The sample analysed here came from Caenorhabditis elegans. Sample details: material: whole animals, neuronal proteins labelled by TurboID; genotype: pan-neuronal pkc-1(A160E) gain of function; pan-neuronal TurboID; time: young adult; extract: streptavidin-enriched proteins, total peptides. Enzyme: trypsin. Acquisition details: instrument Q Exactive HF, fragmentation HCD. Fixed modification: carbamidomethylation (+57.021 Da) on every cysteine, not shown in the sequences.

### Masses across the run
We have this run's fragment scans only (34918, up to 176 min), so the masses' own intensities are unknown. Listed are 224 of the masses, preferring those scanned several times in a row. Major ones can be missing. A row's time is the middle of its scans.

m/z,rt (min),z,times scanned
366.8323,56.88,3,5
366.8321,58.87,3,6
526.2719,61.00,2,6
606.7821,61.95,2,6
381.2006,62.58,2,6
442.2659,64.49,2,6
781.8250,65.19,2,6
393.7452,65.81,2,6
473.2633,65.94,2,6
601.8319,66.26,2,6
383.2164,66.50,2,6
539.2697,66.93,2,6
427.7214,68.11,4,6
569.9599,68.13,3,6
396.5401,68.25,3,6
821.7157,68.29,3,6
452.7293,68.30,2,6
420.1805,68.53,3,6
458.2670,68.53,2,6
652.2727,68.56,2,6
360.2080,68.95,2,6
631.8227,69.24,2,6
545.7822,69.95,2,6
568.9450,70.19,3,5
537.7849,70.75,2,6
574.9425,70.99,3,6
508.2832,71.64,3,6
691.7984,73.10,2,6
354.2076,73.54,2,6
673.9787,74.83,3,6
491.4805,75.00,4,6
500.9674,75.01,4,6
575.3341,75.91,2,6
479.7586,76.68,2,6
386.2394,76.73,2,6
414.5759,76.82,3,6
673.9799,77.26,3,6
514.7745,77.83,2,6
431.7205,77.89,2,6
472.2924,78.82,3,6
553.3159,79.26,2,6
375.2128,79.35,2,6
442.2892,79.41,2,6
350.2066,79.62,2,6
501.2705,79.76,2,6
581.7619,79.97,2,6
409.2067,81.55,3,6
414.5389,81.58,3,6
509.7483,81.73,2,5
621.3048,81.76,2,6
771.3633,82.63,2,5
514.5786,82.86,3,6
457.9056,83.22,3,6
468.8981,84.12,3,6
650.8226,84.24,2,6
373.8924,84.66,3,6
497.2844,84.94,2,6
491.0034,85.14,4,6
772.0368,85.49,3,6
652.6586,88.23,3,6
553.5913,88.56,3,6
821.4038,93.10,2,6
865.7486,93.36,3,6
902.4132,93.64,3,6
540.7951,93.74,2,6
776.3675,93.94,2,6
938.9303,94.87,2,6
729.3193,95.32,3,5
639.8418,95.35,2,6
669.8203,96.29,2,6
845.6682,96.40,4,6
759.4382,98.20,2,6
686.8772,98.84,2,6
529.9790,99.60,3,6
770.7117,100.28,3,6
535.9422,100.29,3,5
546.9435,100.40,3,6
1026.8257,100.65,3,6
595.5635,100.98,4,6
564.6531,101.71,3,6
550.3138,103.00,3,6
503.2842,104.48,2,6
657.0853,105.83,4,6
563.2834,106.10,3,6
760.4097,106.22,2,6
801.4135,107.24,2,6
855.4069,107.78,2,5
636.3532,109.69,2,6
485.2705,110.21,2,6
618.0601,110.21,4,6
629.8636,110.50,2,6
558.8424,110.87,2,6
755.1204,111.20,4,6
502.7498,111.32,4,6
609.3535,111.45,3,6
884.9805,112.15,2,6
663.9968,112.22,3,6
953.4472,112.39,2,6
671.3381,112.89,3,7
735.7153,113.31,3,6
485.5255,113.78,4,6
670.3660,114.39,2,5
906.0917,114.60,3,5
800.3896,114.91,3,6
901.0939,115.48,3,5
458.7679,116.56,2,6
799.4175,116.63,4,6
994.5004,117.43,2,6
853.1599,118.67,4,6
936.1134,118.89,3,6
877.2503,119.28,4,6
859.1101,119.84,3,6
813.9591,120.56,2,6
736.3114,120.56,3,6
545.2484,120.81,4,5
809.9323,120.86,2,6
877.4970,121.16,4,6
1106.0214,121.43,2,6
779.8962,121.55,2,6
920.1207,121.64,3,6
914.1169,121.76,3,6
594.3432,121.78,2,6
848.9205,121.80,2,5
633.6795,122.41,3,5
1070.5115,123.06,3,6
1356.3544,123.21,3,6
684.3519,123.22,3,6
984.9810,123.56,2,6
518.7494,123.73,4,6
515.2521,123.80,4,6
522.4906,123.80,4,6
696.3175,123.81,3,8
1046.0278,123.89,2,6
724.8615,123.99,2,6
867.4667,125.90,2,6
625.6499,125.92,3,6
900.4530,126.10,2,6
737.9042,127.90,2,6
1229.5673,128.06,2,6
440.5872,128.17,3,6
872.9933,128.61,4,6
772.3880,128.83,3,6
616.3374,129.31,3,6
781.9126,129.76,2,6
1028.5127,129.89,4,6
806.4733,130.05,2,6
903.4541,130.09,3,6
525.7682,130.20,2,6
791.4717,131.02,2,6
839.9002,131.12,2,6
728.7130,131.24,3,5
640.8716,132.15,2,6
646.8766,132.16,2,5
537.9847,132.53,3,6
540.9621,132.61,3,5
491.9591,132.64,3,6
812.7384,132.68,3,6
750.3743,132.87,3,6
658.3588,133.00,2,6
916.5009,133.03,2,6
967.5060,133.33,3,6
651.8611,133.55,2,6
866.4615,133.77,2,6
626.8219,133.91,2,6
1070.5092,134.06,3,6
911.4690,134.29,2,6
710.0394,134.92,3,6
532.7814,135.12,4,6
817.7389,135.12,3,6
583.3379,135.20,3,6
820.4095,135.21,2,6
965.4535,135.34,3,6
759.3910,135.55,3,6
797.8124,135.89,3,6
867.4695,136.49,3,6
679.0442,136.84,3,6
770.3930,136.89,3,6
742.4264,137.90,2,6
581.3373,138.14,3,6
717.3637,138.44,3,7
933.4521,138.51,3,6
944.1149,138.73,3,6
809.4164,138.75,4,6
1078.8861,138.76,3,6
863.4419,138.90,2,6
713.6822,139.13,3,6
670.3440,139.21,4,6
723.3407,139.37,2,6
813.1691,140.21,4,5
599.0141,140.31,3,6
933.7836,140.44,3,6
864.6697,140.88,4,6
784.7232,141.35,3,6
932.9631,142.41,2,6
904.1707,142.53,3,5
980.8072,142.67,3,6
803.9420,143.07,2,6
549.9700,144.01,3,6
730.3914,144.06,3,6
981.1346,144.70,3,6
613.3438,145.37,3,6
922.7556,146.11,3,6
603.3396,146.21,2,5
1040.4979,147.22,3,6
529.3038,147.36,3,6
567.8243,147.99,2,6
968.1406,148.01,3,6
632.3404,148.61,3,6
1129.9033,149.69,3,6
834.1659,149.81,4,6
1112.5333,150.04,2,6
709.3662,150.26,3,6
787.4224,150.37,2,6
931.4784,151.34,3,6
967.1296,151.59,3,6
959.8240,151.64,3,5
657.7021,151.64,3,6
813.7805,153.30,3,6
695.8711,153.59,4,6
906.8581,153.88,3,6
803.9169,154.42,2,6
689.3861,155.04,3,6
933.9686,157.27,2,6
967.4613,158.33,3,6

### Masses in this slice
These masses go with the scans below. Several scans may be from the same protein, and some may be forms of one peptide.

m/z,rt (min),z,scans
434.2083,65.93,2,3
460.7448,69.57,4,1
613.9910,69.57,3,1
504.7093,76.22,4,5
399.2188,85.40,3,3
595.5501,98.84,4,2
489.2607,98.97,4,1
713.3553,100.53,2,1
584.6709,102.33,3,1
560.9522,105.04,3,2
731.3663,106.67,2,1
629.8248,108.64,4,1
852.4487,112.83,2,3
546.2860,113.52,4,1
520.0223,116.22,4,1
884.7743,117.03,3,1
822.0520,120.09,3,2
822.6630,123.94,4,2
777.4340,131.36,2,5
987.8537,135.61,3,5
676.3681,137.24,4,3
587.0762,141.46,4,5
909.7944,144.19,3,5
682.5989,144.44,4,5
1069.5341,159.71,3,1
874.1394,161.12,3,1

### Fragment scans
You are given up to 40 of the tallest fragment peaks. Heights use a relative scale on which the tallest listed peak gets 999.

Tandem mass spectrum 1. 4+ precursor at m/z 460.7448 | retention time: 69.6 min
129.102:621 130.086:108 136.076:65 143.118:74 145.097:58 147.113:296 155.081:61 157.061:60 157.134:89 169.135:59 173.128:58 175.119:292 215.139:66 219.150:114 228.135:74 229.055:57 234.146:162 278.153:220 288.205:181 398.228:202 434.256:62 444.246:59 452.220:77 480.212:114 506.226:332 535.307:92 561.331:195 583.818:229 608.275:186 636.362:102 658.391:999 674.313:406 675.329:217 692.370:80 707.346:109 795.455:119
First choice: SDKLETGSNIHPTATIR [probable]
Explained peaks: 175.119 (y1); 288.205 (y2); 398.228 (y7(2+)); 444.246 (b4); 561.331 (y5); 583.818 (y11(2+)); 658.391 (y6); 795.455 (y7)
Looks chimeric with: KFDDPAVQSDMK, charge 3, m/z 460.89; its peaks: 147.113 (y1); 278.153 (y2); 480.212 (y4); 506.226 (b4); 608.275 (y5); 674.313 (b6); 707.346 (y6)

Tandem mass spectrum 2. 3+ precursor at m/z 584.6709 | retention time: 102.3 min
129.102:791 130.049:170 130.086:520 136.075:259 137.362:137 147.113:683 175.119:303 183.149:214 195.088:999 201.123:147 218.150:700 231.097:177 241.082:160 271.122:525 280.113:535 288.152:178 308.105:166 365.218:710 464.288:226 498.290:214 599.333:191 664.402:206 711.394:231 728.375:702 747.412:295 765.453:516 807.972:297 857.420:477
First choice: HGPLLVMRPSYLGIAK [probable]
Explained peaks: 129.102 (y1-18); 130.086 (y1-17); 136.075 (imm(Y)); 147.113 (y1); 195.088 (b2); 201.123 (y2-17); 218.150 (y2); 664.402 (y6); 711.394 (b13(2+)); 807.972 (y15(2+))
Looks chimeric with: MRPLTEEETSLVFAK, charge 3, m/z 584.30; its peaks: 288.152 (b2); 365.218 (y3); 464.288 (y4); 498.290 (b4); 599.333 (b5); 728.375 (b6); 765.453 (y7); 857.420 (b7)

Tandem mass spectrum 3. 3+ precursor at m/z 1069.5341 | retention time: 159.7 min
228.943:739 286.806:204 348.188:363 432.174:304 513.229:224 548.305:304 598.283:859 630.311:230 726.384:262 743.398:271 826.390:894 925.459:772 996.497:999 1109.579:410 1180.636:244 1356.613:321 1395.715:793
First choice: ESNTVVLPANLSDPGSMVSQALAVYDSLSNK [probable]
Explained peaks: 348.188 (y3); 432.174 (b4); 513.229 (b5-18); 548.305 (y5); 598.283 (int. PANLSD); 630.311 (b6); 743.398 (b7); 826.390 (y7); 925.459 (y8); 996.497 (y9); 1109.579 (y10); 1180.636 (y11); 1395.715 (y13)

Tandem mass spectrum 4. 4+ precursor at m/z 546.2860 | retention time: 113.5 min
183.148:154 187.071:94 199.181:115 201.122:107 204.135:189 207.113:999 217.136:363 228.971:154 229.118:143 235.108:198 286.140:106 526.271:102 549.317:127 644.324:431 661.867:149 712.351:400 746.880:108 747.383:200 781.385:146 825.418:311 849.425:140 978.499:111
First choice: AYEVVKPLCDLLHPDVEGK [probable]
Explained peaks: 187.071 (int. EG); 201.122 (int. EV-28); 204.135 (y2); 207.113 (a2); 229.118 (int. EV); 235.108 (b2); 286.140 (int. VEG); 644.324 (y6); 746.880 (y13(2+)); 781.385 (y7)

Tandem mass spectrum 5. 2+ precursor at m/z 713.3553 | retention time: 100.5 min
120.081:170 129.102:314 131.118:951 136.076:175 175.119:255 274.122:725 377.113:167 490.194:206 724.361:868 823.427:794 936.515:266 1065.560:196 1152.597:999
First choice: LCSEIVSSEVFR [secure]
Explained peaks: 120.081 (imm(F)); 175.119 (y1); 274.122 (b2); 377.113 (int. CSE); 490.194 (b4); 724.361 (y6); 823.427 (y7); 936.515 (y8); 1065.560 (y9); 1152.597 (y10)

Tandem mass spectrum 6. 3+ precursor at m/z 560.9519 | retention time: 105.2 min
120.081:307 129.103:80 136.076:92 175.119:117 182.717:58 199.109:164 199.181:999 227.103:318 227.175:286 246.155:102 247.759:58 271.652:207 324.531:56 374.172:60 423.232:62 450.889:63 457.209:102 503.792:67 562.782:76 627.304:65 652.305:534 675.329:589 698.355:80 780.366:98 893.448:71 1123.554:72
First choice: no peptide assigned

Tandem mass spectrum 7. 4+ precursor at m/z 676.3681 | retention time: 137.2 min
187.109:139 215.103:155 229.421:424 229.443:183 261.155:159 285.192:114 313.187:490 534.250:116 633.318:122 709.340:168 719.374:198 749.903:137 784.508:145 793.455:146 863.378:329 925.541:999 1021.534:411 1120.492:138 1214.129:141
First choice: VDLGTHIDGLIATAAHTVVVGASKDNK [uncertain]
Explained peaks: 187.109 (a2); 215.103 (b2); 261.155 (y2); 719.374 (y7); 1021.534 (b10)

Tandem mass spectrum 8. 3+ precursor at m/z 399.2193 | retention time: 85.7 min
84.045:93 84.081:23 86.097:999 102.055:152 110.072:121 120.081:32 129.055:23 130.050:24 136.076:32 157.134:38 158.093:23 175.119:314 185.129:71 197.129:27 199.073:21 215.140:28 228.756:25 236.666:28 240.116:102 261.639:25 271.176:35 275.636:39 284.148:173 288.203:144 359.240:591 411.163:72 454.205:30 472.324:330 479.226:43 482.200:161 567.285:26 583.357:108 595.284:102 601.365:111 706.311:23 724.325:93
First choice: GTHDALEIAIR [secure]
Explained peaks: 84.045 (imm(E-18)); 86.097 (imm(L/I)); 102.055 (imm(E)); 110.072 (imm(H)); 157.134 (int. AL-28); 158.093 (y1-17); 175.119 (y1); 185.129 (int. AL); 236.666 (y4(2+)); 271.176 (y2-17); 288.203 (y2); 359.240 (y3); 411.163 (b4); 454.205 (a5); 472.324 (y4); 482.200 (b5); 567.285 (a6); 583.357 (y5-18); 595.284 (b6); 601.365 (y5); 706.311 (b7-18); 724.325 (b7)

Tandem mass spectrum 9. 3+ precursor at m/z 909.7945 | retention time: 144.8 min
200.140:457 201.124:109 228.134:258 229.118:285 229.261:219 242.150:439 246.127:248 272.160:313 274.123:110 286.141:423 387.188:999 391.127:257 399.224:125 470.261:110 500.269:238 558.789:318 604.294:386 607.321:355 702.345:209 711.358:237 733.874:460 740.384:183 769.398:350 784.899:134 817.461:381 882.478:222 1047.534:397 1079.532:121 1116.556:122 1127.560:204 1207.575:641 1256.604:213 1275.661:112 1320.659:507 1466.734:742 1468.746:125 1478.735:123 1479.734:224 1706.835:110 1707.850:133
First choice: NIDKTAAEFGLTPIENMLSHQLER [probable]
Explained peaks: 200.140 (a2); 228.134 (b2); 272.160 (int. GLT); 733.874 (y12(2+)); 769.398 (y6); 882.478 (y7); 1127.560 (y9); 1256.604 (y10); 1466.734 (y12)

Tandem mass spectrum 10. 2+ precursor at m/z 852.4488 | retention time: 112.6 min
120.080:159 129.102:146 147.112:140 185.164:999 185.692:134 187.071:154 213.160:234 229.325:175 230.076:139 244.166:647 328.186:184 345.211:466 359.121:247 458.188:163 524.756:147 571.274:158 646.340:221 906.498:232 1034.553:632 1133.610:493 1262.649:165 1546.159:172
First choice: VIDNEVQFISDVTPK [secure]
Explained peaks: 120.080 (imm(F)); 129.102 (y1-18); 147.112 (y1); 185.164 (a2); 213.160 (b2); 230.076 (int. DN); 244.166 (y2); 328.186 (b3); 345.211 (y3); 359.121 (int. DNE); 458.188 (int. DNEV); 571.274 (b5); 646.340 (y6); 906.498 (y8); 1034.553 (y9); 1133.610 (y10); 1262.649 (y11)

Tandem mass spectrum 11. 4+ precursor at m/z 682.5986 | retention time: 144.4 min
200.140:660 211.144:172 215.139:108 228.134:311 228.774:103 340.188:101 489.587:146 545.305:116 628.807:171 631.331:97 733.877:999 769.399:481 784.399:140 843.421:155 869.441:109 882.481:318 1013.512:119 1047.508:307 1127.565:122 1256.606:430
The same neutral mass as scan 9, in a different charge state and at about the same time. Recurring here: that scan's b2, y6, y7, y9, y10 and y12(2+).
First choice: NIDKTAAEFGLTPIENMLSHQLER [secure]
Explained peaks: 200.140 (a2); 211.144 (int. PI); 215.139 (int. LT); 228.134 (b2); 340.188 (int. PIE); 489.587 (y12(3+)); 545.305 (y4); 628.807 (y10(2+)); 631.331 (b12(2+)); 733.877 (y12(2+)); 769.399 (y6); 784.399 (y13(2+)); 843.421 (b8); 882.481 (y7); 1013.512 (y8); 1047.508 (b10); 1127.565 (y9); 1256.606 (y10)

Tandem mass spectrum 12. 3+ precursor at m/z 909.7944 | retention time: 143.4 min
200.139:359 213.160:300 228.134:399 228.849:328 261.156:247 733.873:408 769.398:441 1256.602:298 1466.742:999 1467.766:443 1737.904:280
Same precursor as scan 9. Shared peaks include scan 9's b2, y6, y10, y12 and y12(2+).
First choice: NIDKTAAEFGLTPIENMLSHQLER [uncertain]
Explained peaks: 200.139 (a2); 228.134 (b2); 733.873 (y12(2+)); 769.398 (y6); 1256.602 (y10); 1466.742 (y12); 1737.904 (y15)

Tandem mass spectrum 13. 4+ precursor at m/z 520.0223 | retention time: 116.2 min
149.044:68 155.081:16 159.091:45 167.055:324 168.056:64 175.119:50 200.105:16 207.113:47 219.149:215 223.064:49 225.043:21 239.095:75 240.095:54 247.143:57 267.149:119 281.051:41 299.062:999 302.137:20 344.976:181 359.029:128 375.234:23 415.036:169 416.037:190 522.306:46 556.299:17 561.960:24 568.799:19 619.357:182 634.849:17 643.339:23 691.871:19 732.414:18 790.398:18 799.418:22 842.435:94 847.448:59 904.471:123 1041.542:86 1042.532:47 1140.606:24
First choice: VFFSDVNKVHGPMPFSLR [secure]
Explained peaks: 175.119 (y1); 219.149 (a2); 247.143 (b2); 302.137 (int. SDV); 375.234 (y3); 522.306 (y4); 561.960 (y15(3+)); 619.357 (y5); 634.849 (y11(2+)); 691.871 (y12(2+)); 790.398 (y14-17(2+)); 842.435 (y15(2+)); 847.448 (y7); 904.471 (y8); 1140.606 (y10)

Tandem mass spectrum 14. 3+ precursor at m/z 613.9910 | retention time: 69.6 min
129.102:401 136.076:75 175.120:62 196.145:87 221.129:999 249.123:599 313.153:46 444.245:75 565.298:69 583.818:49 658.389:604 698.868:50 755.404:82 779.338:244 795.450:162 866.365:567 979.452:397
Same neutral mass as scan 1, in a different charge state and at about the same time. Recurring here: that scan's b4, y1, y6, y7 and y11(2+).
First choice: SDKLETGSNIHPTATIR [probable]
Explained peaks: 175.120 (y1); 313.153 (b3-18); 444.245 (b4); 583.818 (y11(2+)); 658.389 (y6); 698.868 (y13(2+)); 755.404 (y14(2+)); 795.450 (y7)

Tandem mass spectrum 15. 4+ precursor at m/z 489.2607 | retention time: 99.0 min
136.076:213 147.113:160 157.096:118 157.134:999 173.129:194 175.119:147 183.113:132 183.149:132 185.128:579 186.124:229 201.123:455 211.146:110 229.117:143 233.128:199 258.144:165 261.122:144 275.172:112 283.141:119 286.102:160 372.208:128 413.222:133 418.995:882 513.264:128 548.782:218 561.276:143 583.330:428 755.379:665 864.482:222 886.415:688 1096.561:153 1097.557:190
First choice: LALDGKPYPLMGDGLHTR [probable]
Explained peaks: 136.076 (imm(Y)); 157.134 (a2); 175.119 (y1); 183.149 (int. PL-28); 185.128 (b2); 186.124 (int. GK); 201.123 (int. LD-28); 211.146 (int. PL); 229.117 (int. LD); 233.128 (int. PY-28); 261.122 (int. PY); 413.222 (y3); 548.782 (y10(2+)); 583.330 (y5); 755.379 (y7); 886.415 (y8); 1096.561 (y10); 1097.557 (y10 iso1)

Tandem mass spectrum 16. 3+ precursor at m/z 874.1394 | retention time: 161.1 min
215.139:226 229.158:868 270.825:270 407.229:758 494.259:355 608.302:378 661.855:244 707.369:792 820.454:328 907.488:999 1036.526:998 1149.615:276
First choice: IGTIQDNIISTTTLLESIVNSPYK [probable]
Explained peaks: 215.139 (int. TI); 407.229 (y3); 494.259 (y4); 608.302 (y5); 707.369 (y6); 820.454 (y7); 907.488 (y8); 1036.526 (y9); 1149.615 (y10)

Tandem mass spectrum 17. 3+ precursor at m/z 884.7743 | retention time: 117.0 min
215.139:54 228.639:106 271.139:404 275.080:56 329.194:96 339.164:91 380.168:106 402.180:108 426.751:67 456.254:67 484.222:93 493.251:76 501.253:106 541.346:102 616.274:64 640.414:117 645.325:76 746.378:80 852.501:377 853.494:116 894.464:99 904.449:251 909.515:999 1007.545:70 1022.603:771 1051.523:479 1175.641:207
First choice: GNVMVDPSATVGENCVIGPDVVIGPR [probable]
Explained peaks: 271.139 (b3); 275.080 (int. NC); 329.194 (y3); 402.180 (b4); 426.751 (y8(2+)); 484.222 (b5-17); 501.253 (b5); 541.346 (y5); 616.274 (b6); 640.414 (y6); 852.501 (y8); 909.515 (y9); 1022.603 (y10)
Looks chimeric with: NQHIPVYCGSCWVFGTTGALNDR, charge 3, m/z 884.74; its peaks: 380.168 (b3); 493.251 (b4); 746.378 (y7); 904.449 (y9); 1051.523 (y10)

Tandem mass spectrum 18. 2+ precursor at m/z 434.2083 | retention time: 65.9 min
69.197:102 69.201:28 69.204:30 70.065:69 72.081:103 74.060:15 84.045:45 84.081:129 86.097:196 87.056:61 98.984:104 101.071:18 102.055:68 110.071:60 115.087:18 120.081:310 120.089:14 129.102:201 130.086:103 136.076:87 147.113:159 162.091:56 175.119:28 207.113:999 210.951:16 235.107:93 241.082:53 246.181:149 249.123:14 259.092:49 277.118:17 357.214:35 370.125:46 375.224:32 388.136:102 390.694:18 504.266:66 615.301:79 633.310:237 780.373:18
First choice: SFEEEVK [secure]
Explained peaks: 72.081 (imm(V)); 84.045 (imm(E-18)); 84.081 (imm(K-17)); 102.055 (imm(E)); 120.081 (imm(F)); 129.102 (y1-18); 130.086 (y1-17); 147.113 (y1); 207.113 (a2); 235.107 (b2); 241.082 (int. EE-18); 246.181 (y2); 249.123 (int. FE-28); 259.092 (int. EE); 277.118 (int. FE); 357.214 (y3-18); 370.125 (int. EEE-18); 375.224 (y3); 388.136 (int. EEE); 390.694 (y6(2+)); 504.266 (y4); 615.301 (y5-18); 633.310 (y5); 780.373 (y6)

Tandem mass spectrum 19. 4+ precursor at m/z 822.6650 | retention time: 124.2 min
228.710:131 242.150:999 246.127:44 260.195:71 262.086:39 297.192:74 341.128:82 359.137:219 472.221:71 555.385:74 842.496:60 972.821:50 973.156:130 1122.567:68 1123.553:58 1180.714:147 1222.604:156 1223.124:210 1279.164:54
First choice: GIAMPTCISIDNCICHYTPLKSEAPVVLK [probable]
Explained peaks: 242.150 (b3); 260.195 (y2); 262.086 (int. TC); 341.128 (int. PTC-18); 359.137 (int. PTC); 472.221 (int. PTCI); 555.385 (y5); 842.496 (y8); 1122.567 (y19(2+)); 1180.714 (y11); 1222.604 (y21(2+)); 1279.164 (y22(2+))

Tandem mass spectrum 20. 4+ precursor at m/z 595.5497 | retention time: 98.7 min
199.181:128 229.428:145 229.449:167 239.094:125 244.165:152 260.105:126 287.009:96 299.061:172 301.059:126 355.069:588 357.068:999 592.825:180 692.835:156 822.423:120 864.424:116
First choice: VCSVGSGSLNAYGILDNHYKPK [uncertain]
Explained peaks: 244.165 (y2); 260.105 (b2); 592.825 (y10(2+))

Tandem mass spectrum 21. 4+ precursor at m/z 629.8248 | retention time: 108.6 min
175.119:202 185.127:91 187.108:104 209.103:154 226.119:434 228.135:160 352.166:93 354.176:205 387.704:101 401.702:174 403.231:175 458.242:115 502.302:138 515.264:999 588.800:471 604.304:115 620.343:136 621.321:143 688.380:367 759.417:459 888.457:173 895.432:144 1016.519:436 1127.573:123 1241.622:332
First choice: AHAAHNTVINFVPQQEAWVVER [secure]
Explained peaks: 175.119 (y1); 209.103 (b2); 226.119 (int. PQ); 228.135 (int. IN); 352.166 (b7(2+)); 354.176 (int. PQQ); 401.702 (b8(2+)); 403.231 (y3); 458.242 (b9(2+)); 502.302 (y4); 515.264 (b10(2+)); 588.800 (b11(2+)); 621.321 (y10(2+)); 688.380 (y5); 759.417 (y6); 888.457 (y7); 1016.519 (y8); 1241.622 (y10)

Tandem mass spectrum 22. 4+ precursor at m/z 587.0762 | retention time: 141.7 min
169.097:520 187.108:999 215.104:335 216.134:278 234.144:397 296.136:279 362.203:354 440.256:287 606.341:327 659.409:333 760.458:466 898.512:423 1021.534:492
First choice: VDLGTHIDGLIATAAHTVVVGASK [probable]
Explained peaks: 187.108 (a2); 215.104 (b2); 216.134 (y2-18); 234.144 (y2); 296.136 (int. GTH); 362.203 (y4); 440.256 (y9-18(2+)); 606.341 (y13(2+)); 659.409 (y7); 760.458 (y8); 1021.534 (b10)

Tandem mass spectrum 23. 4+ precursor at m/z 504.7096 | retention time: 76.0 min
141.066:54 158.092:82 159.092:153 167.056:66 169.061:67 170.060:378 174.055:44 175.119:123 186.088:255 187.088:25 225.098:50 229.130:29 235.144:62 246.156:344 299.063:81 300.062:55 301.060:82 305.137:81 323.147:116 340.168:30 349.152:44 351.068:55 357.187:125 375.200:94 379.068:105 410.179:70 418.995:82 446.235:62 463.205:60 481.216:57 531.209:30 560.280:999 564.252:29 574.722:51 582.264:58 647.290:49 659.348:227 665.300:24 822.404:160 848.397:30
First choice: no reliable match

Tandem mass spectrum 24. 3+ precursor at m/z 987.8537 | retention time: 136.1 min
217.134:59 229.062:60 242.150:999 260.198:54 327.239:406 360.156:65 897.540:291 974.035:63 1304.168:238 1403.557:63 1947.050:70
First choice: IAGLPFDSDVYQSDLTVKDPELQAVLK [uncertain]
Explained peaks: 242.150 (b3); 260.198 (y2); 360.156 (int. PFD); 897.540 (y8); 974.035 (y17(2+)); 1304.168 (y23(2+)); 1947.050 (y17)

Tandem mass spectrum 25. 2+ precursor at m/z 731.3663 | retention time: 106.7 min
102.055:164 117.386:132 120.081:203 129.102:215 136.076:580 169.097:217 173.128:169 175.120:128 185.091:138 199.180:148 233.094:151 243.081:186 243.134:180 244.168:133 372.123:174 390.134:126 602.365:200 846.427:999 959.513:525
First choice: EMELIDESGALVR [probable]
Explained peaks: 102.055 (a1); 175.120 (y1); 233.094 (a2); 243.081 (b2-18); 243.134 (int. EL); 372.123 (b3-18); 390.134 (b3); 602.365 (y6); 846.427 (y8); 959.513 (y9)

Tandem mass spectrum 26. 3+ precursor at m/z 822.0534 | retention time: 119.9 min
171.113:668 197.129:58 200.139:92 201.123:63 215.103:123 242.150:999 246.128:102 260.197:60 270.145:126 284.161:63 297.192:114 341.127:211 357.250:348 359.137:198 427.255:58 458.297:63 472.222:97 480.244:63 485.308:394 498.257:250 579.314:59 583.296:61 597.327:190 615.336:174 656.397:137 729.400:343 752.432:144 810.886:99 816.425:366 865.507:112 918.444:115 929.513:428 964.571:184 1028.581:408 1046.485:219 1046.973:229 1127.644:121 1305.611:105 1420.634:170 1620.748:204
First choice: GIAMPTCISIDNCICHYTPLK [secure]
Explained peaks: 171.113 (b2); 242.150 (b3); 260.197 (y2); 341.127 (int. PTC-18); 357.250 (y3); 359.137 (int. PTC); 458.297 (y4); 472.222 (int. PTCI); 810.886 (y13(2+)); 918.444 (y7); 1046.485 (y17(2+)); 1305.611 (y10); 1420.634 (y11); 1620.748 (y13)
Looks chimeric with: VDLSTVVLSPM[+15.9949]PGAIK, charge 2, m/z 821.95; its peaks: 215.103 (b2); 485.308 (y5); 615.336 (b6); 729.400 (y7); 816.425 (y8); 929.513 (y9); 1028.581 (y10); 1127.644 (y11)

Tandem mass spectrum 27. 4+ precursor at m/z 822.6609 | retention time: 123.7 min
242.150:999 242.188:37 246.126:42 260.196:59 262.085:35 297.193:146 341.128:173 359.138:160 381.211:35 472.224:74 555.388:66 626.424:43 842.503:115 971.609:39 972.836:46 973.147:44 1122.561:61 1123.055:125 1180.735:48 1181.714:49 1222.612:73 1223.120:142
Same precursor as scan 19 and at about the same time. The peaks in common include scan 19's b3, y2, y5, y8, y11, y19(2+) and y21(2+).
First choice: GIAMPTCISIDNCICHYTPLKSEAPVVLK [probable]
Explained peaks: 242.150 (b3); 242.188 (y2-18); 260.196 (y2); 262.085 (int. TC); 341.128 (int. PTC-18); 359.138 (int. PTC); 472.224 (int. PTCI); 555.388 (y5); 626.424 (y6); 842.503 (y8); 1122.561 (y19(2+)); 1123.055 (y19(2+) iso1); 1180.735 (y11); 1222.612 (y21(2+)); 1223.120 (y21(2+) iso1)

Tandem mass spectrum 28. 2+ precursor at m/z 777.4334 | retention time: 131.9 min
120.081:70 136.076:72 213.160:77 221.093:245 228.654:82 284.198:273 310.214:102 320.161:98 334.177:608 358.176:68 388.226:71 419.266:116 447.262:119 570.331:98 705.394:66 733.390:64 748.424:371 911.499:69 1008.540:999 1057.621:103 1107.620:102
First choice: YGLLVPYPVLYEK [secure]
Explained peaks: 136.076 (imm(Y)); 213.160 (int. LV); 221.093 (b2); 284.198 (int. GLL); 310.214 (int. LVP); 334.177 (b3); 358.176 (int. PYP); 419.266 (a4); 447.262 (b4); 570.331 (int. PYPVL); 733.390 (int. PYPVLY); 748.424 (y6); 911.499 (y7); 1008.540 (y8); 1107.620 (y9)

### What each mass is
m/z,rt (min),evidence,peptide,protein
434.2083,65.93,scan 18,SFEEEVK,Peptidase M24 domain-containing protein (Q9N5B3)
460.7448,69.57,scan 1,SDKLETGSNIHPTATIR,tag-335
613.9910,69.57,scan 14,SDKLETGSNIHPTATIR,tag-335
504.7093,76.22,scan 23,unlabelled,-
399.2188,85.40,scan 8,GTHDALEIAIR,Peptidase M24 domain-containing protein (Q9N5B3)
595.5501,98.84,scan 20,VCSVGSGSLNAYGILDNHYKPK (uncertain),"pbs-5, if the peptide is right"
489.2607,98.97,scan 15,LALDGKPYPLMGDGLHTR,bus-5
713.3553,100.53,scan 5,LCSEIVSSEVFR,unc-45
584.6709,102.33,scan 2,HGPLLVMRPSYLGIAK,nifk-1
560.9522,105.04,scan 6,unlabelled,-
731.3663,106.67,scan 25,EMELIDESGALVR,rpa-1
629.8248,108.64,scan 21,AHAAHNTVINFVPQQEAWVVER,stl-1
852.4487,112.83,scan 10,VIDNEVQFISDVTPK,nifk-1
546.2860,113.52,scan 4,AYEVVKPLCDLLHPDVEGK,unc-45
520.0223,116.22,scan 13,VFFSDVNKVHGPMPFSLR,Peptidase M24 domain-containing protein (Q9N5B3)
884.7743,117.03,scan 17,GNVMVDPSATVGENCVIGPDVVIGPR,tag-335
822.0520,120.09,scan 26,GIAMPTCISIDNCICHYTPLK,Peptidase M24 domain-containing protein (Q9N5B3)
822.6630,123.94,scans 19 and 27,GIAMPTCISIDNCICHYTPLKSEAPVVLK,Peptidase M24 domain-containing protein (Q9N5B3)
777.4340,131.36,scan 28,YGLLVPYPVLYEK,Peptidase M24 domain-containing protein (Q9N5B3)
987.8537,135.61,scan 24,IAGLPFDSDVYQSDLTVKDPELQAVLK (uncertain),"Peptidase M24 domain-containing protein (Q9N5B3), if the peptide is right"
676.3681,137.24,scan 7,VDLGTHIDGLIATAAHTVVVGASKDNK (uncertain),"Peptidase M24 domain-containing protein (Q9N5B3), if the peptide is right"
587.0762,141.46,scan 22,VDLGTHIDGLIATAAHTVVVGASK,Peptidase M24 domain-containing protein (Q9N5B3)
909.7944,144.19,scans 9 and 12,NIDKTAAEFGLTPIENMLSHQLER,Peptidase M24 domain-containing protein (Q9N5B3)
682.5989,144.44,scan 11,NIDKTAAEFGLTPIENMLSHQLER,Peptidase M24 domain-containing protein (Q9N5B3)
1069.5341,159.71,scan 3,ESNTVVLPANLSDPGSMVSQALAVYDSLSNK,stl-1
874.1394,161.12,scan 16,IGTIQDNIISTTTLLESIVNSPYK,bus-5

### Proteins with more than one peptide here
- Scans 1, 14 and 17: 2 peptides of Mannose-1-phosphate guanylyltransferase catalytic subunit beta (tag-335, A3QMC8). These scans cover residues 240-282 of its 365 residues.
- Scans 2 and 10: 2 peptides of RRM domain-containing protein (nifk-1, Q22135). These scans cover residues 119-134 and 188-202 of its 307 residues.
- Scans 3 and 21: 2 peptides of Stomatin-like protein stl-1 (stl-1, H2FLJ1). These scans cover residues 30-51 and 292-322 of its 324 residues.
- Scans 4 and 5: 2 peptides of UNC-45 (unc-45, G5EG62). These scans cover residues 729-747 and 896-907 of its 961 residues.
- Scans 8, 9, 11, 13, 18, 19, 22, 26, 27 and 28: 8 peptides of Peptidase M24 domain-containing protein (CELE_W08E12.7, Q9N5B3). These scans cover residues 84-112, 119-142, 156-166, 180-203, 275-299 and 310-322 of its 391 residues. Scans 7, 12 and 24 may belong here too.
- Scans 15 and 16: 2 peptides of dTDP-D-glucose 4,6-dehydratase (bus-5, Q20697). These scans cover residues 104-127 and 211-228 of its 342 residues.